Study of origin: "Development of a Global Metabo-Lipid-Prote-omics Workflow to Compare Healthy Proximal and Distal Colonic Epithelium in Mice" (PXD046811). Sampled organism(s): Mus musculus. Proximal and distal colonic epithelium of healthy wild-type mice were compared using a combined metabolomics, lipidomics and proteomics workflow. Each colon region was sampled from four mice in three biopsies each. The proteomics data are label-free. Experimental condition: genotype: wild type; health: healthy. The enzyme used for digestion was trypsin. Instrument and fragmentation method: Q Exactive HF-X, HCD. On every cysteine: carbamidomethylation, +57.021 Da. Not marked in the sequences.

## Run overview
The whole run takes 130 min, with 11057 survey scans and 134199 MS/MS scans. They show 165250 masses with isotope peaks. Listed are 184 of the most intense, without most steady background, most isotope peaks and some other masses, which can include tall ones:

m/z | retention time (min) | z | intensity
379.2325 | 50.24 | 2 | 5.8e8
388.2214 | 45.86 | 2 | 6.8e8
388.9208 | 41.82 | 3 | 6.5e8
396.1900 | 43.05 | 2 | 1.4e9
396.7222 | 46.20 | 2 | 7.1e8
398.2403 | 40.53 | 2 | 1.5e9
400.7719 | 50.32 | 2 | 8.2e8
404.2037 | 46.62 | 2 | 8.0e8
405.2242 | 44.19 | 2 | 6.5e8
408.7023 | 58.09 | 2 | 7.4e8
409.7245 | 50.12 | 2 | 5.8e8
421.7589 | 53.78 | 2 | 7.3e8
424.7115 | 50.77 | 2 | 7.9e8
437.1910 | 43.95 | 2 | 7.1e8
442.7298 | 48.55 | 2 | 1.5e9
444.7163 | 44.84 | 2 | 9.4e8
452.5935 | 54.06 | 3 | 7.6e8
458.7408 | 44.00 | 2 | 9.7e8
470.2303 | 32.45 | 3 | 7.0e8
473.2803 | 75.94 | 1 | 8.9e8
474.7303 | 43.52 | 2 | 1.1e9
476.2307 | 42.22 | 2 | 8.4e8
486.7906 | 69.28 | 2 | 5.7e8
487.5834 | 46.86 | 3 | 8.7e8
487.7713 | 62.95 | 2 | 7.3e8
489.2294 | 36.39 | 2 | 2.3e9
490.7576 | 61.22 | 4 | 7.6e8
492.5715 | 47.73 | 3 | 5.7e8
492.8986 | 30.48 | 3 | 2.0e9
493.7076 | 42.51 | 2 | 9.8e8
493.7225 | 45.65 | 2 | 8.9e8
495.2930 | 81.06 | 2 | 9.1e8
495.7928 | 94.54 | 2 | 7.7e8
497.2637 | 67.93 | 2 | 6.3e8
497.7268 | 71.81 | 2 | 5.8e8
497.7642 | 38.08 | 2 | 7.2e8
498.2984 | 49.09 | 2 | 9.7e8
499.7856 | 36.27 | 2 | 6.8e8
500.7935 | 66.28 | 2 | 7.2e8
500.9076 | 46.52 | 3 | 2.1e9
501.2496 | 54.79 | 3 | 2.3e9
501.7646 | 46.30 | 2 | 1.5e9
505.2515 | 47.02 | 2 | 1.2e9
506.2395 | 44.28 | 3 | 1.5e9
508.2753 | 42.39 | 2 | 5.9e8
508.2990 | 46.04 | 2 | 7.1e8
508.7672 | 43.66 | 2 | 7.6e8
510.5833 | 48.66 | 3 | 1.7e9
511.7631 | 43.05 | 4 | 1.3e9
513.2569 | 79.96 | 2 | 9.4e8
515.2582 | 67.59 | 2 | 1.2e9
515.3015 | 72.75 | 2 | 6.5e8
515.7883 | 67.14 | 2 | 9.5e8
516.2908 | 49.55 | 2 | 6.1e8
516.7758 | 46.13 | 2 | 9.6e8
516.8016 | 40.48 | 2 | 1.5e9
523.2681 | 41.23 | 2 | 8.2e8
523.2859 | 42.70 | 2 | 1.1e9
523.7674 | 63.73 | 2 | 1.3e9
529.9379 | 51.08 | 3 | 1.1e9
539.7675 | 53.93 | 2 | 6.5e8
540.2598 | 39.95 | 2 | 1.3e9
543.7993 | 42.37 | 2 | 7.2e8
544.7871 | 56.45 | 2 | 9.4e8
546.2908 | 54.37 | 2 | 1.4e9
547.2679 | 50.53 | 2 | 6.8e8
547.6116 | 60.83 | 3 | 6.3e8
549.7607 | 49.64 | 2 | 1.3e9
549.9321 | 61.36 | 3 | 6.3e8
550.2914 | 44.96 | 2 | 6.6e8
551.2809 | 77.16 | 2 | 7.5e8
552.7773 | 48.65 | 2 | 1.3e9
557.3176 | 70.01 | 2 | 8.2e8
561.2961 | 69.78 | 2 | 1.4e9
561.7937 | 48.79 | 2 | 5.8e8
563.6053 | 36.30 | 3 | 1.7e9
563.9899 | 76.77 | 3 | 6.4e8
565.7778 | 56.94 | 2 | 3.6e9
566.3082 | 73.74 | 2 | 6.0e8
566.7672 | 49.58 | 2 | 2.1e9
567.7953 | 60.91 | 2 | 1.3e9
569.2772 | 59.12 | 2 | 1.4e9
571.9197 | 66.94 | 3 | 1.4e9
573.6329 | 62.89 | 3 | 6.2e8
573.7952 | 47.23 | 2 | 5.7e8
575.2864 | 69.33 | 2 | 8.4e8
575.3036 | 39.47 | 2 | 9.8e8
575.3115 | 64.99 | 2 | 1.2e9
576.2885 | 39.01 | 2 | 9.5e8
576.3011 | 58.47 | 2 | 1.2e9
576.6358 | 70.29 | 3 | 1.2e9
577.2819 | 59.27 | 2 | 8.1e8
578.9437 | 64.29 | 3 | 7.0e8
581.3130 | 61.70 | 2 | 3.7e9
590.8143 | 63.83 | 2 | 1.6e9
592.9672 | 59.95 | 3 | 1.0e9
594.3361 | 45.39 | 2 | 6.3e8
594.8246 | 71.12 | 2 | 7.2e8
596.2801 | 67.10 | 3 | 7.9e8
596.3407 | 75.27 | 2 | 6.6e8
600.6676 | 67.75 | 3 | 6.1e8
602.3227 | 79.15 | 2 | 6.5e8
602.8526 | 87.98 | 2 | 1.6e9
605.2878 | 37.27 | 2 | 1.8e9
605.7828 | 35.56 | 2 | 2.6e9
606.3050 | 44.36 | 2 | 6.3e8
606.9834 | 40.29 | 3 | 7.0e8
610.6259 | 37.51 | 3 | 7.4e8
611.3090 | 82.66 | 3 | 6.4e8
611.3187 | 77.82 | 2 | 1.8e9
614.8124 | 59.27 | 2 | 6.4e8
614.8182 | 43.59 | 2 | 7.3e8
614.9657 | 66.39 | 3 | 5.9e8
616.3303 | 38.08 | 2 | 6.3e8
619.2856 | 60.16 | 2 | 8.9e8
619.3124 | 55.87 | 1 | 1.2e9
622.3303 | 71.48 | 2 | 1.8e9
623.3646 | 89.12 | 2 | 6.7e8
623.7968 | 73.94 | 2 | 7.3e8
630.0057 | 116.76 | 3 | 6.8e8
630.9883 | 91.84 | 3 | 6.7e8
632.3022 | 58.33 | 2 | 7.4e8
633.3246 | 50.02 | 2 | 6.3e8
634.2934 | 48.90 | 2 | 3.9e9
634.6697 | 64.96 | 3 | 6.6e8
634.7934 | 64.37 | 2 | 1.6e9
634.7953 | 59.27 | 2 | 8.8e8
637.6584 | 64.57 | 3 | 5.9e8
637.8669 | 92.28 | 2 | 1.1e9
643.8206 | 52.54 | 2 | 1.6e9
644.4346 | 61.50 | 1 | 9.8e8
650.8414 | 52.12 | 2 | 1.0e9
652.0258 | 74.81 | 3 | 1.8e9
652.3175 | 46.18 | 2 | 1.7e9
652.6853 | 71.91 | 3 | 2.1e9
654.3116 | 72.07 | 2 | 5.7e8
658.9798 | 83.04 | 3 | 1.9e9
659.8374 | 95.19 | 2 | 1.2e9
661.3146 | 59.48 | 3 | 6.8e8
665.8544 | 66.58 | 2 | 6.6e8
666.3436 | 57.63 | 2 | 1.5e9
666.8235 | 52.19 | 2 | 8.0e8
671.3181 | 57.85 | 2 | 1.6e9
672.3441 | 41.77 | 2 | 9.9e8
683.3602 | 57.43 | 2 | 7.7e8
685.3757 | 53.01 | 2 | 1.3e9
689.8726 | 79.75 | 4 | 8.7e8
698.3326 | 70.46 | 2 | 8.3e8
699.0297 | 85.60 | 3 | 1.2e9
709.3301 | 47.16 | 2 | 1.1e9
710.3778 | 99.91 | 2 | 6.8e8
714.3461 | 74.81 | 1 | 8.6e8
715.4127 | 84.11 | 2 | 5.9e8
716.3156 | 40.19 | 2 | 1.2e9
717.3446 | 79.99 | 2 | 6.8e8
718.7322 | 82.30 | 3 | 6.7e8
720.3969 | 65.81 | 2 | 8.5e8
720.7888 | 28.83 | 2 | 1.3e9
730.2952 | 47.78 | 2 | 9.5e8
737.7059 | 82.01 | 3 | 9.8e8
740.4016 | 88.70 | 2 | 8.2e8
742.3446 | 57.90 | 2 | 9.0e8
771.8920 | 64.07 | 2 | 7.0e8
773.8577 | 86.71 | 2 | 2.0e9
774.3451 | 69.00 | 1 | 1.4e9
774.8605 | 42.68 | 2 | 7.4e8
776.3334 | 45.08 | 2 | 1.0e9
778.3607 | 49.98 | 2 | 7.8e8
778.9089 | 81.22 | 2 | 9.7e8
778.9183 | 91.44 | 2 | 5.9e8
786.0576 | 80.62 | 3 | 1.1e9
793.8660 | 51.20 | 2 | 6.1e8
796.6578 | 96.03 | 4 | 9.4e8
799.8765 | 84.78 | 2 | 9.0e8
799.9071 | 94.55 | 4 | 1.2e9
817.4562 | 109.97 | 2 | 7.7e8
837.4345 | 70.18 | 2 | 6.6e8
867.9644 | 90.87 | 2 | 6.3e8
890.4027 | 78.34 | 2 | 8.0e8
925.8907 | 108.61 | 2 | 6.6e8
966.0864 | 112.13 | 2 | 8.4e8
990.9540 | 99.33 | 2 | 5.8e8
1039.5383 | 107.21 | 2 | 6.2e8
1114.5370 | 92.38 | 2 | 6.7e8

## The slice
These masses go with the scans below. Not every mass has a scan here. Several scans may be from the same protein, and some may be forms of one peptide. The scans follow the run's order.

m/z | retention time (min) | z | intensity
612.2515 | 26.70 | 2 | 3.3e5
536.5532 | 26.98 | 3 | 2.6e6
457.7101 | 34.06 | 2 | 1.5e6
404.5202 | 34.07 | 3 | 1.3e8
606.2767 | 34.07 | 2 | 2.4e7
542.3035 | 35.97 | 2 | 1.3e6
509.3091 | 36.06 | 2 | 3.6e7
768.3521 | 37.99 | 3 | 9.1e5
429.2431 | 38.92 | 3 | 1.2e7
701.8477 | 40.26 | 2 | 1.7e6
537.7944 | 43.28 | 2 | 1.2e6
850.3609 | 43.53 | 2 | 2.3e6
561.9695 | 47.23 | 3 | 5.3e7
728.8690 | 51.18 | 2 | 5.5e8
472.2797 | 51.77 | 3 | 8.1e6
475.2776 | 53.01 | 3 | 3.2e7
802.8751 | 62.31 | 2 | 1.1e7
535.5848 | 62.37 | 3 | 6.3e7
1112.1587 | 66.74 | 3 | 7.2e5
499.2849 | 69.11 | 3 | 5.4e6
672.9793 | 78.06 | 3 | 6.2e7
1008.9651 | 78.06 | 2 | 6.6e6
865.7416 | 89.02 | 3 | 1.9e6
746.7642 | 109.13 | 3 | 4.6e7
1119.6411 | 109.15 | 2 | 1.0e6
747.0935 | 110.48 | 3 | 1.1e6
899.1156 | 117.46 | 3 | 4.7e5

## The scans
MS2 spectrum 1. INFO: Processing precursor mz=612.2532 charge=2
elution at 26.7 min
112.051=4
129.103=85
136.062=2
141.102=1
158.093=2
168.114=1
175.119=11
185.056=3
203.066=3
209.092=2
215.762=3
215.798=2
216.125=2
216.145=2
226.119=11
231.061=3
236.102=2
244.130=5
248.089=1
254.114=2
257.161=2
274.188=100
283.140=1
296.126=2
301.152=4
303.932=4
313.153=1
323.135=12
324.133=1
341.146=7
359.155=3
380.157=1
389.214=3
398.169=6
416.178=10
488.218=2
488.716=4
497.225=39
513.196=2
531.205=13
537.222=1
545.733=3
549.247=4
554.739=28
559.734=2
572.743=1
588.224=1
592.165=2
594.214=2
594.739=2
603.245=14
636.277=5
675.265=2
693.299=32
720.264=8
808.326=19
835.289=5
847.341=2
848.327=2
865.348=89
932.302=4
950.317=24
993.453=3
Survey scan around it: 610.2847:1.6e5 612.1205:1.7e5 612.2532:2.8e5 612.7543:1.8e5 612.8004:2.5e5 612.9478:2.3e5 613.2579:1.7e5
Best candidate: DDKGDGSCDVR
P(correct): 99%
Protein: Filamin-A (Flna, Q8BTM8) (or a close relative)
Marked peaks: 175.119 [y(1) +R], 274.188 [y(2) +V], 389.214 [y(3) +D], 549.247 [y(4) +C], 636.277 [y(5) +S], 693.299 [y(6) +G], 808.326 [y(7) +D], 865.348 [y(8) +G], 497.225 [y(9)^2 +K], 554.739 [y(10)^2 +D], 231.061 [b(2) +DD], 359.155 [b(3) +K], 416.178 [b(4) +G], 531.205 [b(5) +D], 588.224 [b(6) +G], 675.265 [b(7) +S], 835.289 [b(8) +C], 950.317 [b(9) +D], 158.093 [y(1)-NH3], 257.161 [y(2)-NH3], 847.341 [y(8)-H2O], 848.327 [y(8)-NH3], 488.218 [y(9)-H2O^2], 488.716 [y(9)-NH3^2], 545.733 [y(10)-H2O^2], 341.146 [b(3)-H2O], 398.169 [b(4)-H2O], 513.196 [b(5)-H2O], 932.302 [b(9)-H2O], 203.066 [a(2)], 603.245 [precursor-H2O^2], 244.130 [int. DK], 301.152 [int. DKG]

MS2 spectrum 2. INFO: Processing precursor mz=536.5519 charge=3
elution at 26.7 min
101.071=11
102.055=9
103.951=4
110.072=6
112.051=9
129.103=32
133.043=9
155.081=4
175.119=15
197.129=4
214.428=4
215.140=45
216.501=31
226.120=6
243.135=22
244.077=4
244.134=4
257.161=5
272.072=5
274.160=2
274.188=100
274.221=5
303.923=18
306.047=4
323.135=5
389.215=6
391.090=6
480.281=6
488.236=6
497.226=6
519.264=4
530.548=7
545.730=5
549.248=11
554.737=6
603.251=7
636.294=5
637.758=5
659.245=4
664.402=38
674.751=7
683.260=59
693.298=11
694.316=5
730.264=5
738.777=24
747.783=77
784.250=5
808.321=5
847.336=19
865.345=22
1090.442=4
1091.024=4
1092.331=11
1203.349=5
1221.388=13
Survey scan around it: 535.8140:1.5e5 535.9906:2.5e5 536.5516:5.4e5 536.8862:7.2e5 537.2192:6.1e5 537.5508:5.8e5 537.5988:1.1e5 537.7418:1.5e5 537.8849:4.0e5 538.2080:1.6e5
Best candidate: IECDD[-18.0106]KGDGSCDVR
P(correct): 50%
Also possible: IECD[-18.0106]DKGDGSCDVR (confidence 40%)
The site of the modification is ambiguous.
Protein: Filamin-A (Flna, Q8BTM8) (or a close relative)
Marked peaks, assuming the first: 175.119 [y(1) +R], 274.188 [y(2) +V], 389.215 [y(3) +D], 549.248 [y(4) +C], 693.298 [y(6) +GS], 808.321 [y(7) +D], 865.345 [y(8) +G], 497.226 [y(9)^2 +K], 1090.442 [y(10) +D[-18.0106]], 545.730 [y(10)^2], 603.251 [y(11)^2 +D], 683.260 [y(12)^2 +C], 747.783 [y(13)^2 +E], 243.135 [b(2) +IE], 257.161 [y(2)-NH3], 847.336 [y(8)-H2O], 674.751 [y(12)-NH3^2], 738.777 [y(13)-H2O^2], 215.140 [a(2)], 530.548 [precursor-H2O^3], 226.120 [int. D[-18.0106]K], 102.055 [immonium E], 133.043 [immonium C(cam)]

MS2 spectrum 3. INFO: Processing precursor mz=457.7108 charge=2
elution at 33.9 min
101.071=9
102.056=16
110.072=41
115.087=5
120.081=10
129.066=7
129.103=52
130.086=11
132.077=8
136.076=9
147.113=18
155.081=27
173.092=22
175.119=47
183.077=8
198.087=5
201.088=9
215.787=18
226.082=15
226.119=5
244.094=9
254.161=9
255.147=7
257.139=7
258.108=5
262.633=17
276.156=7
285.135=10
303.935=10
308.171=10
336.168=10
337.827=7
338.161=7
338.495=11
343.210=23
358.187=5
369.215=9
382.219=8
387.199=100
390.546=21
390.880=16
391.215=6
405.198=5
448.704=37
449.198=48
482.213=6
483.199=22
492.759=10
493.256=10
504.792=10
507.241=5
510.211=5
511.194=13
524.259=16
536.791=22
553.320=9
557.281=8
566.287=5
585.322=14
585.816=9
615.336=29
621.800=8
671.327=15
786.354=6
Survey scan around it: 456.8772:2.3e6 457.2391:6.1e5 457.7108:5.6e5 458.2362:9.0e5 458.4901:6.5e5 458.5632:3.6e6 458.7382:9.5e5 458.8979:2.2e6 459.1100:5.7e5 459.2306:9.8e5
Best candidate: QDFHPDR
P(correct): 98%
Protein: Filamin-A (Flna, Q8BTM8)
Marked peaks: 175.119 [y(1) +R], 387.199 [y(3) +PD], 524.259 [y(4) +H], 262.633 [y(4)^2], 671.327 [y(5) +F], 336.168 [y(5)^2], 786.354 [y(6) +D], 244.094 [b(2) +QD], 226.082 [b(2)-H2O], 510.211 [b(4)-H2O], 511.194 [b(4)-NH3], 101.071 [a(1)], 448.704 [precursor-H2O^2], 449.198 [precursor-NH3^2], 257.139 [int. FH-CO], 285.135 [int. FH], 110.072 [immonium H], 120.081 [immonium F]

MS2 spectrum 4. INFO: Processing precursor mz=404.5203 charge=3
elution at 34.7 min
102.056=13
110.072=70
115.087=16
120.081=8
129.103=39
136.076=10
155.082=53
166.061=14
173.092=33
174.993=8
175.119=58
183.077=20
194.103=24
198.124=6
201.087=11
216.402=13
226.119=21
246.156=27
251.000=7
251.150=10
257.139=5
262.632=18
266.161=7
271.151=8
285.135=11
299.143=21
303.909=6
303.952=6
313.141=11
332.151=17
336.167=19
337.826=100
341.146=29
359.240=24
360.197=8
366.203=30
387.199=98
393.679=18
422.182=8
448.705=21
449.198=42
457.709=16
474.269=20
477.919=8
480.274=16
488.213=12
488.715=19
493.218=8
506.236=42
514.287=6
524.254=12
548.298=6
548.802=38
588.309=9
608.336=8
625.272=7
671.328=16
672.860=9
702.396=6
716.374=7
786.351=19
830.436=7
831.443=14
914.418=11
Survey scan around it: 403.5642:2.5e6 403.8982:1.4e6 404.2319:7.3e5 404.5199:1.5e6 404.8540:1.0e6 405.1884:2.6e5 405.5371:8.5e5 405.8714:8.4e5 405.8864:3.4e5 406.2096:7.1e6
Relative to scan 3, the neutral mass is about 297.13 Da heavier. The two peak together, so the shorter may have broken off the longer in the ion source. The peaks in common include scan 3's y(1), y(3), y(4), y(4)^2, y(5), y(5)^2 and y(6).
Best candidate: EAPQDFHPDR
P(correct): 99%
Protein: Filamin-A (Flna, Q8BTM8)
Marked peaks: 175.119 [y(1) +R], 387.199 [y(3) +PD], 194.103 [y(3)^2], 524.254 [y(4) +H], 262.632 [y(4)^2], 671.328 [y(5) +F], 336.167 [y(5)^2], 786.351 [y(6) +D], 393.679 [y(6)^2], 914.418 [y(7) +Q], 457.709 [y(7)^2], 506.236 [y(8)^2 +P], 337.826 [y(8)^3], 201.087 [b(2) +EA], 448.705 [y(7)-H2O^2], 449.198 [y(7)-NH3^2], 183.077 [b(2)-H2O], 102.056 [a(1)], 173.092 [a(2)], 198.124 [int. PQ-CO], 226.119 [int. PQ], 257.139 [int. FH-CO], 285.135 [int. FH], 341.146 [int. PQD], 488.213 [int. PQDF], 625.272 [int. PQDFH], 110.072 [immonium H], 120.081 [immonium F]
Looks chimeric with: IHKELNDLAR [z=3] - 246.156 [y(2)], 251.150 [b(2)], 359.240 [y(3)], 474.269 [y(4)], 588.309 [y(5)], 830.436 [y(7)]

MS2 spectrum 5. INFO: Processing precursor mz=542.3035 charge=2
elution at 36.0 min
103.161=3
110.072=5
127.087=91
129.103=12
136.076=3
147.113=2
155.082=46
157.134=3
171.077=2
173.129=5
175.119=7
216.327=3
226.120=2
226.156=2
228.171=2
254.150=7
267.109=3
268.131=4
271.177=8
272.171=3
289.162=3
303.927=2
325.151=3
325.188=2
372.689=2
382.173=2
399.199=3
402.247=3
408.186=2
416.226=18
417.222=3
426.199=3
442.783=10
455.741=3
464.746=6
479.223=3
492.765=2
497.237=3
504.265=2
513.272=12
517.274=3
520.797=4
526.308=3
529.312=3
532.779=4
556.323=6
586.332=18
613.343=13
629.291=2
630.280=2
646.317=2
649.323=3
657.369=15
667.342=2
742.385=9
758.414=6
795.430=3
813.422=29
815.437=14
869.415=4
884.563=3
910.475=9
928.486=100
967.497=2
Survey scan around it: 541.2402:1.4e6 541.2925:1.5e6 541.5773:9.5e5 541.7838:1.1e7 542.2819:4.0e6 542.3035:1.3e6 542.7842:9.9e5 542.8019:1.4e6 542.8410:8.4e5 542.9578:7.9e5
Best candidate: VK[+43.0058]AEGPGLNR
P(correct): 65%
Also possible: [+43.0058]-VKAEGPGLNR (confidence 25%)
The site of the modification is ambiguous.
Protein: Filamin-A (Flna, Q8BTM8)
Marked peaks, assuming the first: 175.119 [y(1) +R], 289.162 [y(2) +N], 402.247 [y(3) +L], 556.323 [y(5) +PG], 613.343 [y(6) +G], 742.385 [y(7) +E], 813.422 [y(8) +A], 492.765 [y(9)^2 +K[+43.0058]], 271.177 [b(2) +VK[+43.0058]], 795.430 [b(8)], 967.497 [y(9)-NH3], 254.150 [b(2)-NH3], 325.188 [b(3)-NH3]

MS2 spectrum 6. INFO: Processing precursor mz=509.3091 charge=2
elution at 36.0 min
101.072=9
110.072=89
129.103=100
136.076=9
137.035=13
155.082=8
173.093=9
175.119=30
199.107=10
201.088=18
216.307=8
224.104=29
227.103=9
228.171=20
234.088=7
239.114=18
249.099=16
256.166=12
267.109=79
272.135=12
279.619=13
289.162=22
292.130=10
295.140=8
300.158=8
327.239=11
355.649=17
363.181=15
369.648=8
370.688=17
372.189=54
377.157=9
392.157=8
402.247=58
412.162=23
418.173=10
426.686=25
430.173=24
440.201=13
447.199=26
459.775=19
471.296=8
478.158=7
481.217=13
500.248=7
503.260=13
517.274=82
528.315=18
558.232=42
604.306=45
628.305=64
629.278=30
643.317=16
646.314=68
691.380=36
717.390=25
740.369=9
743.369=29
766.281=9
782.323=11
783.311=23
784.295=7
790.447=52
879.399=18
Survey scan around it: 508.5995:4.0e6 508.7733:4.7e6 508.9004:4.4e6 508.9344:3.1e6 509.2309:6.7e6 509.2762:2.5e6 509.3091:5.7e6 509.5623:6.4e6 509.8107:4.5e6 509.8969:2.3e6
Best candidate: VKVYGPGVAK
P(correct): 90%
Protein: Filamin-A (Flna, Q8BTM8)
Marked peaks: 471.296 [y(5)], 528.315 [y(6) +G], 691.380 [y(7) +Y], 790.447 [y(8) +V], 459.775 [y(9)^2 +K], 228.171 [b(2) +VK], 327.239 [b(3) +V], 129.103 [y(1)-H2O], 136.076 [immonium Y]
Looks chimeric with: EAVITAQER [z=2] - 175.119 [y(1)], 201.088 [b(2)], 300.158 [b(3)], 503.260 [y(4)], 604.306 [y(5)], 717.390 [y(6)]

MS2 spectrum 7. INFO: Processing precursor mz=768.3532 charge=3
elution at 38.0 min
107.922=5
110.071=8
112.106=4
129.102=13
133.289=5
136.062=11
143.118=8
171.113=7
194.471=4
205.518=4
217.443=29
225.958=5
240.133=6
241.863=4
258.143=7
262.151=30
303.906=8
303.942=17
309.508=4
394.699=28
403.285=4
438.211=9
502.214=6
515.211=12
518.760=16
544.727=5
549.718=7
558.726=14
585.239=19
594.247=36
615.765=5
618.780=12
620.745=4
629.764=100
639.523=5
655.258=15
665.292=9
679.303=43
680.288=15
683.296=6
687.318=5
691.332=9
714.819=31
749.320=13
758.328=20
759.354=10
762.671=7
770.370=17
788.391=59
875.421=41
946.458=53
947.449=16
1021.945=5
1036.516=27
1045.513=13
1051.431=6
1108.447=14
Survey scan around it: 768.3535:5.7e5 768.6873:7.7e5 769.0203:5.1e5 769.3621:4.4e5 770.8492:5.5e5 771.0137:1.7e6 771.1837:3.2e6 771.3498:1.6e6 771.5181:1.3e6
Best candidate: [+42.0106]-SSSHSRCGQSAAVASPGGSIDSR
P(correct): 90%
Protein: Filamin-A (Flna, Q8BTM8)
Marked peaks: 262.151 [y(2) +SR], 691.332 [y(7)], 788.391 [y(8) +P], 394.699 [y(8)^2], 875.421 [y(9) +S], 438.211 [y(9)^2], 946.458 [y(10) +A], 1045.513 [y(11) +V], 515.211 [b(9)^2], 558.726 [b(10)^2 +S], 594.247 [b(11)^2 +A], 629.764 [b(12)^2 +A], 679.303 [b(13)^2 +V], 714.819 [b(14)^2 +A], 758.328 [b(15)^2 +S], 770.370 [y(8)-H2O], 549.718 [b(10)-H2O^2], 585.239 [b(11)-H2O^2], 749.320 [b(15)-H2O^2], 762.671 [precursor-NH3^3], 143.118 [int. AV-CO], 171.113 [int. AV], 240.133 [int. VAS-H2O], 258.143 [int. VAS], 110.071 [immonium H]

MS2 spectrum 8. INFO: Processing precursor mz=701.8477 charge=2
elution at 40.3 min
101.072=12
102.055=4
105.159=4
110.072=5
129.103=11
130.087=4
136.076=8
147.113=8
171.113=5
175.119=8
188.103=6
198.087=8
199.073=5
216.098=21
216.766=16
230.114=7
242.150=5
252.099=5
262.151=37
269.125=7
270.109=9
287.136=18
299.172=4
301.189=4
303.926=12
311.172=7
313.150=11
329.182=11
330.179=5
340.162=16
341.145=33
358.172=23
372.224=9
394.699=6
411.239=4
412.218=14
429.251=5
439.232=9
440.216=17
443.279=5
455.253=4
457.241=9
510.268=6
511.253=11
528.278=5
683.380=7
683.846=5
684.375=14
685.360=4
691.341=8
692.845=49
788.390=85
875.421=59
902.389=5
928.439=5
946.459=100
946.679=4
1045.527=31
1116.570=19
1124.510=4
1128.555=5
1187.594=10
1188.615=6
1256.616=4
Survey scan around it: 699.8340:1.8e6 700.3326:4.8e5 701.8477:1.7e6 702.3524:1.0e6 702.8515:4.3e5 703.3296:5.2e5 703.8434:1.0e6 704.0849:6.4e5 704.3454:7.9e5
Relative to scan 7, the neutral mass is about 900.36 Da lighter. The peaks in common include that scan's y(2), y(7), y(8), y(8)^2, y(9), y(10) and y(11).
Best candidate: QSAAVASPGGSIDSR
P(correct): 99%
Protein: Filamin-A (Flna, Q8BTM8)
Marked peaks: 175.119 [y(1) +R], 262.151 [y(2) +S], 691.341 [y(7)], 788.390 [y(8) +P], 394.699 [y(8)^2], 875.421 [y(9) +S], 946.459 [y(10) +A], 1045.527 [y(11) +V], 1116.570 [y(12) +A], 1187.594 [y(13) +A], 216.098 [b(2) +QS], 287.136 [b(3) +A], 358.172 [b(4) +A], 457.241 [b(5) +V], 528.278 [b(6) +A], 1256.616 [y(14)-H2O], 198.087 [b(2)-H2O], 199.073 [b(2)-NH3], 269.125 [b(3)-H2O], 270.109 [b(3)-NH3], 340.162 [b(4)-H2O], 341.145 [b(4)-NH3], 439.232 [b(5)-H2O], 440.216 [b(5)-NH3], 510.268 [b(6)-H2O], 511.253 [b(6)-NH3], 101.072 [a(1)], 188.103 [a(2)], 330.179 [a(4)], 692.845 [precursor-H2O^2], 171.113 [int. AV], 230.114 [int. SAA], 242.150 [int. AAV], 313.150 [int. ASPG], 329.182 [int. SAAV], 412.218 [int. PGGSI]

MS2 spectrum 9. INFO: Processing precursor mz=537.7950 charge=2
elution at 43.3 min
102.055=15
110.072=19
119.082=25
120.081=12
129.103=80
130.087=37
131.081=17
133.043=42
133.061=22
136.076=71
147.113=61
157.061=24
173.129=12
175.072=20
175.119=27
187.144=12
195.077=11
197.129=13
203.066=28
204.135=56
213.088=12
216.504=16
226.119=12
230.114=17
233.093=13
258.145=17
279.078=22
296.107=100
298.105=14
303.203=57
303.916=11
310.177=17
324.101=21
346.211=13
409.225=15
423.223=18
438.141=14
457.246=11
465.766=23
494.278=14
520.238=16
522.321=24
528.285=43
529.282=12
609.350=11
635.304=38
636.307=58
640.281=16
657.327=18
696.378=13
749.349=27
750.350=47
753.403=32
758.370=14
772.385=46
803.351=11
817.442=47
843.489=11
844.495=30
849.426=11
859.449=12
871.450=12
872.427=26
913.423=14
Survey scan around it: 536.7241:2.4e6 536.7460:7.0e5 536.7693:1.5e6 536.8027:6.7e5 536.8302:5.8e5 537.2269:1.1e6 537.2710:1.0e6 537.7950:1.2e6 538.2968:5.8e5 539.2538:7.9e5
Best candidate: SGLGDKVDVGK
P(correct): 99%
Protein: Filamin-A (Flna, Q8BTM8)
Marked peaks: 147.113 [y(1) +K], 204.135 [y(2) +G], 303.203 [y(3) +V], 817.442 [y(8)], 409.225 [y(8)^2], 465.766 [y(9)^2 +L], 494.278 [y(10)^2 +G], 258.145 [b(3) +SGL], 772.385 [b(8)], 871.450 [b(9) +V], 129.103 [y(1)-H2O], 130.087 [y(1)-NH3], 529.282 [precursor-NH3^2]

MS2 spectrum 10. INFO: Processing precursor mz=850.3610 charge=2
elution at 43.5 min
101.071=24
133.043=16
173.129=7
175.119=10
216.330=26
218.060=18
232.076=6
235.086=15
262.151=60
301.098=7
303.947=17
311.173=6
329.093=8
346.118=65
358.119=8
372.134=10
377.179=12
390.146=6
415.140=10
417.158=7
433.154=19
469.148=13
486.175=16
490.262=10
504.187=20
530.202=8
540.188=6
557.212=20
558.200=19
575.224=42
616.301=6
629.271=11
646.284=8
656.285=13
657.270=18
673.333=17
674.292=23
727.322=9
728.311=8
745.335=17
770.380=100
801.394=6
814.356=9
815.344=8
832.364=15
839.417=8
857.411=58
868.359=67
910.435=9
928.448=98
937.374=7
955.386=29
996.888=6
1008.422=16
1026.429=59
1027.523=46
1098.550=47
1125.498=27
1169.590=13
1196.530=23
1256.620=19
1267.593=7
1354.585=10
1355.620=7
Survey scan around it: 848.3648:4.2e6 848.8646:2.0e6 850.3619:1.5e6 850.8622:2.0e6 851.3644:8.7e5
Best candidate: CGQSAAVASPGGS[+79.9663]IDSR
P(correct): 90%
Protein: Filamin-A (Flna, Q8BTM8)
Marked peaks: 175.119 [y(1) +R], 262.151 [y(2) +S], 377.179 [y(3) +D], 490.262 [y(4) +I], 657.270 [y(5) +S[+79.9663]], 868.359 [y(8) +PGG], 955.386 [y(9) +S], 1026.429 [y(10) +A], 1125.498 [y(11) +V], 1196.530 [y(12) +A], 1354.585 [y(14) +SA], 218.060 [b(2) +CG], 346.118 [b(3) +Q], 433.154 [b(4) +S], 504.187 [b(5) +A], 575.224 [b(6) +A], 674.292 [b(7) +V], 745.335 [b(8) +A], 832.364 [b(9) +S], 616.301 [y(6)-H3PO4], 673.333 [y(7)-H3PO4], 770.380 [y(8)-H3PO4], 857.411 [y(9)-H3PO4], 937.374 [y(9)-H2O], 928.448 [y(10)-H3PO4], 1008.422 [y(10)-H2O], 1027.523 [y(11)-H3PO4], 1098.550 [y(12)-H3PO4], 1169.590 [y(13)-H3PO4], 1256.620 [y(14)-H3PO4], 329.093 [b(3)-NH3], 415.140 [b(4)-H2O], 486.175 [b(5)-H2O], 557.212 [b(6)-H2O], 558.200 [b(6)-NH3], 656.285 [b(7)-H2O], 727.322 [b(8)-H2O], 728.311 [b(8)-NH3], 814.356 [b(9)-H2O], 815.344 [b(9)-NH3], 133.043 [a(1)], 101.071 [immonium Q]

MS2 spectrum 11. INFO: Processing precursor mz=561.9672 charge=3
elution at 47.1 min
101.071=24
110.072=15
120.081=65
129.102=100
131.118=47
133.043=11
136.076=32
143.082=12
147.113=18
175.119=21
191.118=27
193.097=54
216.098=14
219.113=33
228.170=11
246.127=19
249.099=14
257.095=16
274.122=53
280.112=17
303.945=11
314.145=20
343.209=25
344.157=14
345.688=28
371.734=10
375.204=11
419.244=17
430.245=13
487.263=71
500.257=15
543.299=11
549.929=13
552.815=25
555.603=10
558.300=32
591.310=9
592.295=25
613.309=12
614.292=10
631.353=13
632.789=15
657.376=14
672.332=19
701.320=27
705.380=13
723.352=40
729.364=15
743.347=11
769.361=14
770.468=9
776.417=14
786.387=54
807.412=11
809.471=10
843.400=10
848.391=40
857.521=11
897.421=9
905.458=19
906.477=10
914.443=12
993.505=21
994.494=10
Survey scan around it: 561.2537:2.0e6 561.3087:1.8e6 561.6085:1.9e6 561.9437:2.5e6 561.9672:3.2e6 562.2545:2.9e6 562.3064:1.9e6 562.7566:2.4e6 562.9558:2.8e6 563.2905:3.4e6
Best candidate: VKAFGPGLQGGNAGSPAR
P(correct): 99%
Protein: Filamin-A (Flna, Q8BTM8)
Marked peaks: 175.119 [y(1) +R], 343.209 [y(3) +PA], 430.245 [y(4) +S], 487.263 [y(5) +G], 558.300 [y(6) +A], 672.332 [y(7) +N], 729.364 [y(8) +G], 786.387 [y(9) +G], 914.443 [y(10) +Q], 591.310 [y(13)^2 +PGL], 228.170 [b(2) +VK], 657.376 [b(7)], 770.468 [b(8) +L], 769.361 [y(9)-NH3], 897.421 [y(10)-NH3], 216.098 [int. AGS], 101.071 [immonium Q], 120.081 [immonium F]

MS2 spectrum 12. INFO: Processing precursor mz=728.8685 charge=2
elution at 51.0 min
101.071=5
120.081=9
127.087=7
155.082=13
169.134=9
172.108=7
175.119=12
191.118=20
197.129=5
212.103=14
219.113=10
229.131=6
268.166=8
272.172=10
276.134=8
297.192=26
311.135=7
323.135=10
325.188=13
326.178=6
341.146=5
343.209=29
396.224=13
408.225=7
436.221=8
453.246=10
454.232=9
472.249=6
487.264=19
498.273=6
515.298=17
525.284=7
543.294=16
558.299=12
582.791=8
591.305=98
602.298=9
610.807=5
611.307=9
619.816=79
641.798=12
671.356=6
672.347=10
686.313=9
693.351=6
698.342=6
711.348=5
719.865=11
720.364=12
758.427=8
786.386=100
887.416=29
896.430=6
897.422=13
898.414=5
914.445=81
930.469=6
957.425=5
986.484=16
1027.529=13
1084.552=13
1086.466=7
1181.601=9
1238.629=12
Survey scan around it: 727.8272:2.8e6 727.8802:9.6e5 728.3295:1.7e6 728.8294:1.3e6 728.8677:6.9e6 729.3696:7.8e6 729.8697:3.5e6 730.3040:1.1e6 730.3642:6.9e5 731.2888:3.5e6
Compared with scan 11, this peptide measures about 227.16 Da lighter. The peaks in common include scan 11's y(1), y(3), y(5), y(6), y(7), y(9), y(10) and y(13)^2.
Best candidate: AFGPGLQGGNAGSPAR
P(correct): 99%
Protein: Filamin-A (Flna, Q8BTM8)
Marked peaks: 175.119 [y(1) +R], 343.209 [y(3) +PA], 487.264 [y(5) +GS], 558.299 [y(6) +A], 672.347 [y(7) +N], 786.386 [y(9) +GG], 914.445 [y(10) +Q], 1027.529 [y(11) +L], 1084.552 [y(12) +G], 1181.601 [y(13) +P], 591.305 [y(13)^2], 1238.629 [y(14) +G], 619.816 [y(14)^2], 693.351 [y(15)^2 +F], 219.113 [b(2) +AF], 276.134 [b(3) +G], 543.294 [b(6) +PGL], 671.356 [b(7) +Q], 229.131 [y(2)-NH3], 896.430 [y(10)-H2O], 897.422 [y(10)-NH3], 582.791 [y(13)-NH3^2], 610.807 [y(14)-H2O^2], 611.307 [y(14)-NH3^2], 525.284 [b(6)-H2O], 711.348 [b(8)-NH3], 191.118 [a(2)], 515.298 [a(6)], 719.865 [precursor-H2O^2], 127.087 [int. GP-CO], 155.082 [int. GP], 212.103 [int. GPG], 268.166 [int. PGL], 325.188 [int. GPGL], 396.224 [int. PGLQ], 453.246 [int. PGLQG], 101.071 [immonium Q], 120.081 [immonium F], 720.364 [precursor-H2O^2 isotope]

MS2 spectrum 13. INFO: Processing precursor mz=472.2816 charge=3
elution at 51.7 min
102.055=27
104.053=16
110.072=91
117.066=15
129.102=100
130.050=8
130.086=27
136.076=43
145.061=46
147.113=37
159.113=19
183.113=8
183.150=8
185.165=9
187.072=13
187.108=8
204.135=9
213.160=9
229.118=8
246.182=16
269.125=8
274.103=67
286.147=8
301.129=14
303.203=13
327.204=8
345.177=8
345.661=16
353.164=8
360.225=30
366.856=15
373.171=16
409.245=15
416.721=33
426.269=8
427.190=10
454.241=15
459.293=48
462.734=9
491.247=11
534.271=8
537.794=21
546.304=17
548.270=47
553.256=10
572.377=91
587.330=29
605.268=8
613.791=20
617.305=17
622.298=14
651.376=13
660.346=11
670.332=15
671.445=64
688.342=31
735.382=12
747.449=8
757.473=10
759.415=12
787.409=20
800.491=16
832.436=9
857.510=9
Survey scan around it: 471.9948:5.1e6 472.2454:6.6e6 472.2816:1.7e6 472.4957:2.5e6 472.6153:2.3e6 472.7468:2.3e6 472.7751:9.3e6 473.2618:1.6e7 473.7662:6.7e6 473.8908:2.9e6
Against scan 9, the neutral mass is about 340.25 Da heavier. The peaks in common include that scan's y(1), y(2) and y(3).
Best candidate: IKVSGLGDKVDVGK
P(correct): 90%
Protein: Filamin-A (Flna, Q8BTM8)
Marked peaks: 147.113 [y(1) +K], 204.135 [y(2) +G], 303.203 [y(3) +V], 537.794 [y(11)^2], 587.330 [y(12)^2 +V], 651.376 [y(13)^2 +K], 129.102 [y(1)-H2O], 130.086 [y(1)-NH3], 187.108 [y(2)-NH3]
Looks chimeric with: SGEVLVNVK [z=2] - 145.061 [b(2)], 246.182 [y(2)], 274.103 [b(3)], 360.225 [y(3)], 373.171 [b(4)], 459.293 [y(4)], 572.377 [y(5)], 671.445 [y(6)], 800.491 [y(7)], 857.510 [y(8)]

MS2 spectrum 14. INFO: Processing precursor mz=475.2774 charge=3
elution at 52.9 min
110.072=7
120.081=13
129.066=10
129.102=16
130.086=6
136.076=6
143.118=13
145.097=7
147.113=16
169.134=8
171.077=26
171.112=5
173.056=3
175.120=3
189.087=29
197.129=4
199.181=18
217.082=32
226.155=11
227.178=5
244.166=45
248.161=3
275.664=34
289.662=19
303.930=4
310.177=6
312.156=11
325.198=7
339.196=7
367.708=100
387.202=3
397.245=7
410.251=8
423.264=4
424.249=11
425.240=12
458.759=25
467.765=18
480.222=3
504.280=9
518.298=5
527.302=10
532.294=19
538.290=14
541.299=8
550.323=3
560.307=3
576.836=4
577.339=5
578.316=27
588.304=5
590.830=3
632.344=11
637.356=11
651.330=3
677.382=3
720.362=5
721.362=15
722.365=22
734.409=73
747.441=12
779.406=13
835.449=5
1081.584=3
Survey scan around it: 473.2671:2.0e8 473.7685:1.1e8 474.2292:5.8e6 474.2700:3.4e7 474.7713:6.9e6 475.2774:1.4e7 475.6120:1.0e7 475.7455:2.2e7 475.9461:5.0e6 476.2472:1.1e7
Best candidate: LRNGHVGISFVPK
P(correct): 99%
Protein: Filamin-A (Flna, Q8BTM8)
Marked peaks: 147.113 [y(1) +K], 244.166 [y(2) +P], 577.339 [y(5) +SFV], 747.441 [y(7) +GI], 578.316 [b(5)], 289.662 [b(5)^2], 677.382 [b(6) +V], 339.196 [b(6)^2], 734.409 [b(7) +G], 367.708 [b(7)^2], 424.249 [b(8)^2 +I], 467.765 [b(9)^2 +S], 1081.584 [b(10) +F], 541.299 [b(10)^2], 590.830 [b(11)^2 +V], 129.102 [y(1)-H2O], 130.086 [y(1)-NH3], 226.155 [y(2)-H2O], 560.307 [b(5)-H2O], 458.759 [b(9)-H2O^2], 532.294 [b(10)-H2O^2], 550.323 [a(5)], 143.118 [int. GI-CO], 169.134 [int. VP-CO], 171.112 [int. GI], 197.129 [int. VP], 110.072 [immonium H], 120.081 [immonium F]

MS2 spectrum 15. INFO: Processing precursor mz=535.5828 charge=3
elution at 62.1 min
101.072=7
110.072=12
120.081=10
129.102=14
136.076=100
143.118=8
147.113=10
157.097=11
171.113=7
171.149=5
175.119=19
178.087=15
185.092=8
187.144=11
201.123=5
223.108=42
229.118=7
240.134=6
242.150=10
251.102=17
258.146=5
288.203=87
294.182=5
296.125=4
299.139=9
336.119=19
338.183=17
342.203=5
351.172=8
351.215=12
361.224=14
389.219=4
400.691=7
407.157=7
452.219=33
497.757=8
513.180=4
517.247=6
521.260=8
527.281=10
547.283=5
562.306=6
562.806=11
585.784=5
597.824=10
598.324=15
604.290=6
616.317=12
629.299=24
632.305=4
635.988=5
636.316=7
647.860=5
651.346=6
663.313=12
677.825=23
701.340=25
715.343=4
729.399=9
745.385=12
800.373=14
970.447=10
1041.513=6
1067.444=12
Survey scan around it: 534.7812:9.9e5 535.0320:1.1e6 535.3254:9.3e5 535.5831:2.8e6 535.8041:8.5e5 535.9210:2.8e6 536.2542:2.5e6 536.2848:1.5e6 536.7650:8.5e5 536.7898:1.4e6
Best candidate: YSPSEAGLHEMDIR
P(correct): 99%
Protein: Filamin-A (Flna, Q8BTM8)
Marked peaks: 175.119 [y(1) +R], 288.203 [y(2) +I], 663.313 [y(5) +EMD], 800.373 [y(6) +H], 400.691 [y(6)^2], 1041.513 [y(9) +AGL], 521.260 [y(9)^2], 585.784 [y(10)^2 +E], 629.299 [y(11)^2 +S], 677.825 [y(12)^2 +P], 452.219 [y(12)^3], 251.102 [b(2) +YS], 517.247 [y(4)-NH3], 223.108 [a(2)], 143.118 [int. GL-CO], 157.097 [int. SP-CO], 171.113 [int. GL], 185.092 [int. SP], 201.123 [int. DI-CO], 229.118 [int. DI], 242.150 [int. AGL], 513.180 [int. HEMD], 110.072 [immonium H], 136.076 [immonium Y]

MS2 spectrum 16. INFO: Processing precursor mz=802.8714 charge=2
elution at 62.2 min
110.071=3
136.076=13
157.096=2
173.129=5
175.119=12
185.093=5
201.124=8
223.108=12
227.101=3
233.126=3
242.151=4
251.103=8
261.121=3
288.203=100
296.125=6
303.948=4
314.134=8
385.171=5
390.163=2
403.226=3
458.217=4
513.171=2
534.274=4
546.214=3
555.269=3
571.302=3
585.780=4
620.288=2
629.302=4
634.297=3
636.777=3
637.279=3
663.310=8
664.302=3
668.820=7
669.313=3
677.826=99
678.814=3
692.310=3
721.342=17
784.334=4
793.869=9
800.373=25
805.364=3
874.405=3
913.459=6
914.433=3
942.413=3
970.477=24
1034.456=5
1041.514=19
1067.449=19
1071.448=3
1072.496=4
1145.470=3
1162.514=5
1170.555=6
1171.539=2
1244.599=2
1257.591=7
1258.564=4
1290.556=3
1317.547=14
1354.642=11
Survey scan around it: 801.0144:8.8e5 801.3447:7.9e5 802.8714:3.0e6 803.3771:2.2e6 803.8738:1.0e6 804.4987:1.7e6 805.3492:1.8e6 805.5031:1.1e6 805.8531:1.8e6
The same neutral mass as scan 15, at another charge and at about the same time. The peaks in common include that scan's y(1), y(2), y(5), y(6), y(9), y(10)^2, y(11)^2 and y(12)^2.
Best candidate: YSPSEAGLHEMDIR
P(correct): 99%
Protein: Filamin-A (Flna, Q8BTM8)
Marked peaks: 175.119 [y(1) +R], 288.203 [y(2) +I], 403.226 [y(3) +D], 534.274 [y(4) +M], 663.310 [y(5) +E], 800.373 [y(6) +H], 913.459 [y(7) +L], 970.477 [y(8) +G], 1041.514 [y(9) +A], 1170.555 [y(10) +E], 585.780 [y(10)^2], 1257.591 [y(11) +S], 629.302 [y(11)^2], 1354.642 [y(12) +P], 677.826 [y(12)^2], 721.342 [y(13)^2 +S], 251.103 [b(2) +YS], 805.364 [b(8)], 1317.547 [b(12)], 620.288 [y(11)-H2O^2], 668.820 [y(12)-H2O^2], 669.313 [y(12)-NH3^2], 546.214 [b(5)-H2O], 223.108 [a(2)], 793.869 [precursor-H2O^2], 157.096 [int. SP-CO], 185.093 [int. SP], 242.151 [int. AGL], 296.125 [int. PSE-H2O], 314.134 [int. PSE], 385.171 [int. PSEA], 110.071 [immonium H], 136.076 [immonium Y]

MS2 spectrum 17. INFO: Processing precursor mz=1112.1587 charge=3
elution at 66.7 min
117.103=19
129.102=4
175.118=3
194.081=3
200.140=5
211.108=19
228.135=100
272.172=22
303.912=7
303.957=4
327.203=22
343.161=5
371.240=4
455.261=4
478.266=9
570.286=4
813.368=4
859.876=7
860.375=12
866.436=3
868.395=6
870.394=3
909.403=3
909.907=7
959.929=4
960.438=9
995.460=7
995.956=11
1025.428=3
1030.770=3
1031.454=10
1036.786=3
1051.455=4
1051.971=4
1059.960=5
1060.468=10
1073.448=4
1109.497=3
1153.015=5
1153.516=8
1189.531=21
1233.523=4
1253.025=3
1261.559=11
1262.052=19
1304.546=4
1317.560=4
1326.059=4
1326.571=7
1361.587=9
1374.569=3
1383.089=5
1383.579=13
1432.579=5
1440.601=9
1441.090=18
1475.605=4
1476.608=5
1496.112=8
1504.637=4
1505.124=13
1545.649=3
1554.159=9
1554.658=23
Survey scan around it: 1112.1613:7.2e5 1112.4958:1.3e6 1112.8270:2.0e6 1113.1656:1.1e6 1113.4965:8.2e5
Best candidate: VQVQDNEGCSVEATVKDNGN[+0.9840]GTYSCSYVPR
P(correct): 98%
Protein: Filamin-A (Flna, Q8BTM8)
Marked peaks: 175.118 [y(1) +R], 272.172 [y(2) +P], 371.240 [y(3) +V], 868.395 [y(7)], 1031.454 [y(8) +Y], 1189.531 [y(10) +GT], 1304.546 [y(11) +N[+0.9840]], 1361.587 [y(12) +G], 1475.605 [y(13) +N], 859.876 [y(15)^2 +KD], 909.403 [y(16)^2 +V], 959.929 [y(17)^2 +T], 995.460 [y(18)^2 +A], 1059.960 [y(19)^2 +E], 1109.497 [y(20)^2 +V], 1153.015 [y(21)^2 +S], 1261.559 [y(23)^2 +GC], 1326.059 [y(24)^2 +E], 1383.089 [y(25)^2 +N], 1440.601 [y(26)^2 +D], 1504.637 [y(27)^2 +Q], 1554.159 [y(28)^2 +V], 228.135 [b(2) +VQ], 327.203 [b(3) +V], 455.261 [b(4) +Q], 570.286 [b(5) +D], 813.368 [b(7) +NE], 870.394 [b(8) +G], 1051.455 [y(19)-NH3^2], 1253.025 [y(23)-NH3^2], 1317.560 [y(24)-NH3^2], 1374.569 [y(25)-NH3^2], 1496.112 [y(27)-NH3^2], 1545.649 [y(28)-NH3^2], 211.108 [b(2)-NH3], 200.140 [a(2)], 343.161 [int. VQD], 860.375 [y(15)^2 isotope], 960.438 [y(17)^2 isotope], 995.956 [y(18)^2 isotope], 1060.468 [y(19)^2 isotope], 1153.516 [y(21)^2 isotope], 1262.052 [y(23)^2 isotope], 1326.571 [y(24)^2 isotope], 1383.579 [y(25)^2 isotope], 1441.090 [y(26)^2 isotope], 1476.608 [y(13) isotope], 1554.658 [y(28)^2 isotope]

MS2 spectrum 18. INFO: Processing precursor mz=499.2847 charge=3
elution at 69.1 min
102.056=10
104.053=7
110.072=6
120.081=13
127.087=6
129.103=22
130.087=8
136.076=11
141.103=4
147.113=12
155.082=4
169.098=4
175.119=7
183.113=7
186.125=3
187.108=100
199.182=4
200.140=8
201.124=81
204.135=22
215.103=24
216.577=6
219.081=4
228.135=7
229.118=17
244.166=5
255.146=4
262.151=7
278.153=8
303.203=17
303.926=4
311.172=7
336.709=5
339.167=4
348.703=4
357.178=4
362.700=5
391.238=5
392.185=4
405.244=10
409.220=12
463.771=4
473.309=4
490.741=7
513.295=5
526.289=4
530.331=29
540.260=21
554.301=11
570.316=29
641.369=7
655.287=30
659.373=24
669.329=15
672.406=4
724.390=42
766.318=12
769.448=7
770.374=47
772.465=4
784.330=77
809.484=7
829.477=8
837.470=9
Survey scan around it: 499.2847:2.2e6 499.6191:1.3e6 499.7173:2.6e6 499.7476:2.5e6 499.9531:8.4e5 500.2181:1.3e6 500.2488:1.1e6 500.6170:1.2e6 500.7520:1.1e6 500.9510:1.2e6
Best candidate: VRAWGPGLEGGIVGK
P(correct): 99%
Protein: Filamin-A (Flna, Q8BTM8)
Marked peaks: 147.113 [y(1) +K], 204.135 [y(2) +G], 303.203 [y(3) +V], 473.309 [y(5) +GI], 530.331 [y(6) +G], 659.373 [y(7) +E], 772.465 [y(8) +L], 829.477 [y(9) +G], 463.771 [y(10)^2 +P], 513.295 [b(4)], 570.316 [b(5) +G], 724.390 [b(7) +PG], 362.700 [b(7)^2], 837.470 [b(8) +L], 129.103 [y(1)-H2O], 130.087 [y(1)-NH3], 186.125 [y(2)-H2O], 187.108 [y(2)-NH3], 641.369 [y(7)-H2O], 120.081 [b(2)-NH3^2], 809.484 [a(8)], 228.135 [int. GGI], 357.178 [int. GLEG], 102.056 [immonium E]

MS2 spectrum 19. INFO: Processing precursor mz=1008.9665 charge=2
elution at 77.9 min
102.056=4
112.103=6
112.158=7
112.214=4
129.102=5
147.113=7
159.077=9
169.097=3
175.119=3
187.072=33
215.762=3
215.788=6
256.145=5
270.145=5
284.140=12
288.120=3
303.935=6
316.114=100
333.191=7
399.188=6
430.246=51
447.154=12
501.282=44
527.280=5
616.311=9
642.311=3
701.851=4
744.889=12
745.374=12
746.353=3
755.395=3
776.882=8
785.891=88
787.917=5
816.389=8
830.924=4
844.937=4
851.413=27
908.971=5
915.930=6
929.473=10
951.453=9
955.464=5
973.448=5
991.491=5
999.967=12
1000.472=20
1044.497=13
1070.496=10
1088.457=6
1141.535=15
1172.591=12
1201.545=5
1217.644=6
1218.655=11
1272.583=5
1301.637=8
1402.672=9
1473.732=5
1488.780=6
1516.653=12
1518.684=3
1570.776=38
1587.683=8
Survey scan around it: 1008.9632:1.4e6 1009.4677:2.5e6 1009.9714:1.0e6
Best candidate: DAEMPATEKDLAEDAPWK
P(correct): 99%
Protein: Filamin-A (Flna, Q8BTM8)
Marked peaks: 147.113 [y(1) +K], 333.191 [y(2) +W], 430.246 [y(3) +P], 501.282 [y(4) +A], 616.311 [y(5) +D], 816.389 [y(7) +AE], 929.473 [y(8) +L], 1044.497 [y(9) +D], 1172.591 [y(10) +K], 1301.637 [y(11) +E], 1402.672 [y(12) +T], 701.851 [y(12)^2], 1473.732 [y(13) +A], 1570.776 [y(14) +P], 785.891 [y(14)^2], 851.413 [y(15)^2 +M], 915.930 [y(16)^2 +E], 951.453 [y(17)^2 +A], 187.072 [b(2) +DA], 316.114 [b(3) +E], 447.154 [b(4) +M], 1088.457 [b(10)], 1201.545 [b(11) +L], 1272.583 [b(12) +A], 1516.653 [b(14) +ED], 1587.683 [b(15) +A], 129.102 [y(1)-H2O], 642.311 [y(11)-H2O^2], 776.882 [y(14)-H2O^2], 159.077 [a(2)], 288.120 [a(3)], 999.967 [precursor-H2O^2], 169.097 [int. PA], 256.145 [int. PW-CO], 270.145 [int. PAT], 284.140 [int. PW], 399.188 [int. PATE], 527.280 [int. PATEK], 102.056 [immonium E], 1000.472 [precursor-H2O^2 isotope]

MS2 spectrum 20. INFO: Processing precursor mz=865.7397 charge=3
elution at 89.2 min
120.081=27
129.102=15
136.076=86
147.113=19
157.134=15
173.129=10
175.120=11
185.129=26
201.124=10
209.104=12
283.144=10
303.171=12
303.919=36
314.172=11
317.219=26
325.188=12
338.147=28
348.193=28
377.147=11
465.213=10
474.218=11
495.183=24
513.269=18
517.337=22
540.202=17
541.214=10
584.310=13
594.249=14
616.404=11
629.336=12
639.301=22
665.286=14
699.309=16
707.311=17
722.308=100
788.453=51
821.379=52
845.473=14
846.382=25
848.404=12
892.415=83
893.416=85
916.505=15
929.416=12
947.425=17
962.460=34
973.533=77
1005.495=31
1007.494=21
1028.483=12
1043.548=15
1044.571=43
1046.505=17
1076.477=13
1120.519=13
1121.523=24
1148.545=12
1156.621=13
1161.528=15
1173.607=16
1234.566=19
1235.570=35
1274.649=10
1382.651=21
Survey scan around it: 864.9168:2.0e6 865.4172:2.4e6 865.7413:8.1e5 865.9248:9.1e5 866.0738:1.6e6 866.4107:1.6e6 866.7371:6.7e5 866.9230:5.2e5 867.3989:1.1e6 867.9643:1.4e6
Best candidate: AHEPTYFTVDCTEAGQGDVSIGIK
P(correct): 99%
Protein: Filamin-A (Flna, Q8BTM8)
Marked peaks: 147.113 [y(1) +K], 317.219 [y(3) +GI], 517.337 [y(5) +SI], 616.404 [y(6) +V], 788.453 [y(8) +GD], 916.505 [y(9) +Q], 973.533 [y(10) +G], 1044.571 [y(11) +A], 1173.607 [y(12) +E], 1274.649 [y(13) +T], 209.104 [b(2) +AH], 338.147 [b(3) +E], 699.309 [b(6) +PTY], 846.382 [b(7) +F], 947.425 [b(8) +T], 474.218 [b(8)^2], 1046.505 [b(9) +V], 1161.528 [b(10) +D], 129.102 [y(1)-H2O], 1120.519 [y(21)-H2O^2], 929.416 [b(8)-H2O], 465.213 [b(8)-H2O^2], 1028.483 [b(9)-H2O], 348.193 [int. FTV], 120.081 [immonium F], 136.076 [immonium Y]

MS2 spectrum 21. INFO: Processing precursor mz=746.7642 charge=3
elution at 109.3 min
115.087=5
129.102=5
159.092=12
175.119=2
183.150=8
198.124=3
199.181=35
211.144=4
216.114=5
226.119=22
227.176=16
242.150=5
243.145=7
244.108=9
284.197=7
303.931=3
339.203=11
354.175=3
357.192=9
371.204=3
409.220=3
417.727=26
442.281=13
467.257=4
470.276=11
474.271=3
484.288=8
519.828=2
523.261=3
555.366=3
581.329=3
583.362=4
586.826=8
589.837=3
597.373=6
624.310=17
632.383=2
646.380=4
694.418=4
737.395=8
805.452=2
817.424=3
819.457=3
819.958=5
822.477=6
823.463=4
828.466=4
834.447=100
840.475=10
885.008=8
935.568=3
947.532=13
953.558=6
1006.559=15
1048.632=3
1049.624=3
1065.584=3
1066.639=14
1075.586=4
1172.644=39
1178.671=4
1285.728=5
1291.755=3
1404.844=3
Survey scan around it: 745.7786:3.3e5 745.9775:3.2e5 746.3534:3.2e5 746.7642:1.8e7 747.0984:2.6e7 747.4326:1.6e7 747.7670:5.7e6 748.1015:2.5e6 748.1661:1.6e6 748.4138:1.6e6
Best candidate: LLGWIQNKLPQLPITNFSR
P(correct): 99%
Protein: Filamin-A (Flna, Q8BTM8)
Marked peaks: 175.119 [y(1) +R], 409.220 [y(3) +FS], 523.261 [y(4) +N], 624.310 [y(5) +T], 737.395 [y(6) +I], 834.447 [y(7) +P], 417.727 [y(7)^2], 947.532 [y(8) +L], 474.271 [y(8)^2], 1075.586 [y(9) +Q], 1172.644 [y(10) +P], 586.826 [y(10)^2], 1285.728 [y(11) +L], 828.466 [y(14)^2 +QNK], 885.008 [y(15)^2 +I], 1006.559 [y(17)^2 +GW], 227.176 [b(2) +LL], 284.197 [b(3) +G], 470.276 [b(4) +W], 583.362 [b(5) +I], 953.558 [b(8) +QNK], 1066.639 [b(9) +L], 1291.755 [b(11) +PQ], 646.380 [b(11)^2], 1404.844 [b(12) +L], 817.424 [y(7)-NH3], 819.457 [y(14)-H2O^2], 819.958 [y(14)-NH3^2], 1048.632 [b(9)-H2O], 1049.624 [b(9)-NH3], 199.181 [a(2)], 442.281 [a(4)], 555.366 [a(5)], 183.150 [int. LP-CO], 198.124 [int. PQ-CO], 211.144 [int. LP], 216.114 [int. GW-CO], 226.119 [int. PQ], 242.150 [int. IQ], 243.145 [int. NK], 244.108 [int. GW], 339.203 [int. LPQ], 357.192 [int. LGW], 371.204 [int. QNK], 484.288 [int. IQNK], 159.092 [immonium W]

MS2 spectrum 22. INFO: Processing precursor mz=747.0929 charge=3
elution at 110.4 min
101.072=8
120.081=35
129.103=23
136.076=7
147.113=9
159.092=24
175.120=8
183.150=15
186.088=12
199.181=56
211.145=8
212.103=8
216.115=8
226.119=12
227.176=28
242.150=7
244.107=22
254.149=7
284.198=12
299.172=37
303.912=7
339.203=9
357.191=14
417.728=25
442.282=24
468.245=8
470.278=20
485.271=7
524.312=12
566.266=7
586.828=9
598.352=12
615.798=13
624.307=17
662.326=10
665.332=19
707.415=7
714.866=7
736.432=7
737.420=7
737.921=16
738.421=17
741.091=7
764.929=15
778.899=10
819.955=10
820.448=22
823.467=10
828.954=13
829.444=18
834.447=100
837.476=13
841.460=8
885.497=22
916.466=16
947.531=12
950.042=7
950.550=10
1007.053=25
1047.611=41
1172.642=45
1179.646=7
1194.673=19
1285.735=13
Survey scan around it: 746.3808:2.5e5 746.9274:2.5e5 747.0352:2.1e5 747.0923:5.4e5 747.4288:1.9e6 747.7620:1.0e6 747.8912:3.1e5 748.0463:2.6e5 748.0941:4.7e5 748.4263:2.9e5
Against scan 21, the neutral mass is about 0.99 Da heavier. Recurring here: that scan's y(1), y(5), y(7), y(7)^2, y(8), y(10), y(10)^2 and y(11). Shifted by that mass, divided by the ion's charge: scan 21's y(14)^2 to 828.954, y(15)^2 to 885.497, y(17)^2 to 1007.053.
Best candidate: LLGWIQN[+0.9840]KLPQLPITNFSR
P(correct): 98%
Protein: Filamin-A (Flna, Q8BTM8)
Marked peaks: 175.120 [y(1) +R], 624.307 [y(5)], 834.447 [y(7) +PI], 417.728 [y(7)^2], 947.531 [y(8) +L], 1172.642 [y(10) +PQ], 586.828 [y(10)^2], 1285.735 [y(11) +L], 707.415 [y(12)^2 +K], 764.929 [y(13)^2 +N[+0.9840]], 828.954 [y(14)^2 +Q], 885.497 [y(15)^2 +I], 1007.053 [y(17)^2 +GW], 227.176 [b(2) +LL], 284.198 [b(3) +G], 470.278 [b(4) +W], 819.955 [y(14)-H2O^2], 820.448 [y(14)-NH3^2], 199.181 [a(2)], 442.282 [a(4)], 741.091 [precursor-H2O^3], 183.150 [int. LP-CO], 211.145 [int. LP], 216.115 [int. GW-CO], 226.119 [int. PQ], 242.150 [int. IQ], 244.107 [int. GW], 339.203 [int. LPQ], 357.191 [int. LGW], 485.271 [int. IQN[+0.9840]K], 101.072 [immonium Q], 120.081 [immonium F], 159.092 [immonium W]

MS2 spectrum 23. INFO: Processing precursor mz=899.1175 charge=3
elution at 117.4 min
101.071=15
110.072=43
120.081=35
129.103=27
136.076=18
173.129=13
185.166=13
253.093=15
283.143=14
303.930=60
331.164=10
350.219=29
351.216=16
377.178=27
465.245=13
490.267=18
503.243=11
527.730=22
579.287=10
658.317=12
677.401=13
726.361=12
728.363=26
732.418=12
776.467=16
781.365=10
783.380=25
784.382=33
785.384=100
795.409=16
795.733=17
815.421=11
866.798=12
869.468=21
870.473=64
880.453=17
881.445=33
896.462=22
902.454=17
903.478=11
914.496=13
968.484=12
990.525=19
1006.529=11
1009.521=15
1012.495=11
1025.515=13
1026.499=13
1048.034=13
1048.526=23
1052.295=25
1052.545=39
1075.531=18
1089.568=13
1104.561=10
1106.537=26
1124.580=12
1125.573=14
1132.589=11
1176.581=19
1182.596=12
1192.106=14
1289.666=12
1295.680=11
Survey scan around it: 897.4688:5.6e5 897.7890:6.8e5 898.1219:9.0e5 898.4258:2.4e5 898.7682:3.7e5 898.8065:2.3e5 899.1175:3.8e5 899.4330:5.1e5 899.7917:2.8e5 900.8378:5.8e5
Best candidate: SADFVVEAIGDDVGTLGFSVEGPSQAK
P(correct): 60%
Protein: Filamin-A (Flna, Q8BTM8), if the peptide is right
Marked peaks: 815.421 [y(8)], 902.454 [y(9) +S], 1106.537 [y(11) +GF], 129.103 [y(1)-H2O], 101.071 [immonium Q], 120.081 [immonium F]

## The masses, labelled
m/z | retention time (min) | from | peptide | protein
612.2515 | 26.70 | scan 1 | DDKGDGSCDVR | Flna (or a close relative)
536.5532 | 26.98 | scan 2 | IECDD[-18.0106]KGDGSCDVR (site uncertain) | Flna (or a close relative)
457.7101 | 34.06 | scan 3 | QDFHPDR | Flna
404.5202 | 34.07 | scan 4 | EAPQDFHPDR | Flna
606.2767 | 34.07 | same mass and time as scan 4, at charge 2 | EAPQDFHPDR | Flna
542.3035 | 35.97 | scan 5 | VK[+43.0058]AEGPGLNR (site uncertain) | Flna
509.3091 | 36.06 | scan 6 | VKVYGPGVAK | Flna
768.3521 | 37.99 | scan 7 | [+42.0106]-SSSHSRCGQSAAVASPGGSIDSR | Flna
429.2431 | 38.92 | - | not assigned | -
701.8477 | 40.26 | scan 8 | QSAAVASPGGSIDSR | Flna
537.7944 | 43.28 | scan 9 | SGLGDKVDVGK | Flna
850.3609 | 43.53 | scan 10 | CGQSAAVASPGGS[+79.9663]IDSR | Flna
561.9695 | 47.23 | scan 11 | VKAFGPGLQGGNAGSPAR | Flna
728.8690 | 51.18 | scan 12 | AFGPGLQGGNAGSPAR | Flna
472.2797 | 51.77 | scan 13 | IKVSGLGDKVDVGK | Flna
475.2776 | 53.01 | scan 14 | LRNGHVGISFVPK | Flna
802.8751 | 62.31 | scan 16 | YSPSEAGLHEMDIR | Flna
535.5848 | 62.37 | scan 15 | YSPSEAGLHEMDIR | Flna
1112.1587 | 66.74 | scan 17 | VQVQDNEGCSVEATVKDNGN[+0.9840]GTYSCSYVPR | Flna
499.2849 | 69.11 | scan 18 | VRAWGPGLEGGIVGK | Flna
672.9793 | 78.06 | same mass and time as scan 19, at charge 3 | DAEMPATEKDLAEDAPWK | Flna
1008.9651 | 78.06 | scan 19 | DAEMPATEKDLAEDAPWK | Flna
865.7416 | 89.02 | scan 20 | AHEPTYFTVDCTEAGQGDVSIGIK | Flna
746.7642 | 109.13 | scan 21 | LLGWIQNKLPQLPITNFSR | Flna
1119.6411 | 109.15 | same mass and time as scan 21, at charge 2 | LLGWIQNKLPQLPITNFSR | Flna
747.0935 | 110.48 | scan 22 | LLGWIQN[+0.9840]KLPQLPITNFSR | Flna
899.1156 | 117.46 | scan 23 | SADFVVEAIGDDVGTLGFSVEGPSQAK (uncertain) | Flna, if the peptide is right

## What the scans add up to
- Scans 1, 2, 3, 4, 5, 6, 7, 8, 9, 10, 11, 12, 13, 14, 15, 16, 17, 18, 19, 20, 21 and 22: 20 peptides of Filamin-A (Flna, Q8BTM8). These scans cover residues 2-42, 172-190, 579-593, 621-634, 665-674, 709-738, 772-781, 786-809, 875-884, 974-987, 1070-1087, 1832-1845 and 2002-2014 of its 2647 residues. 2 of the peptides could also come from a close relative. Scan 23 may belong here too.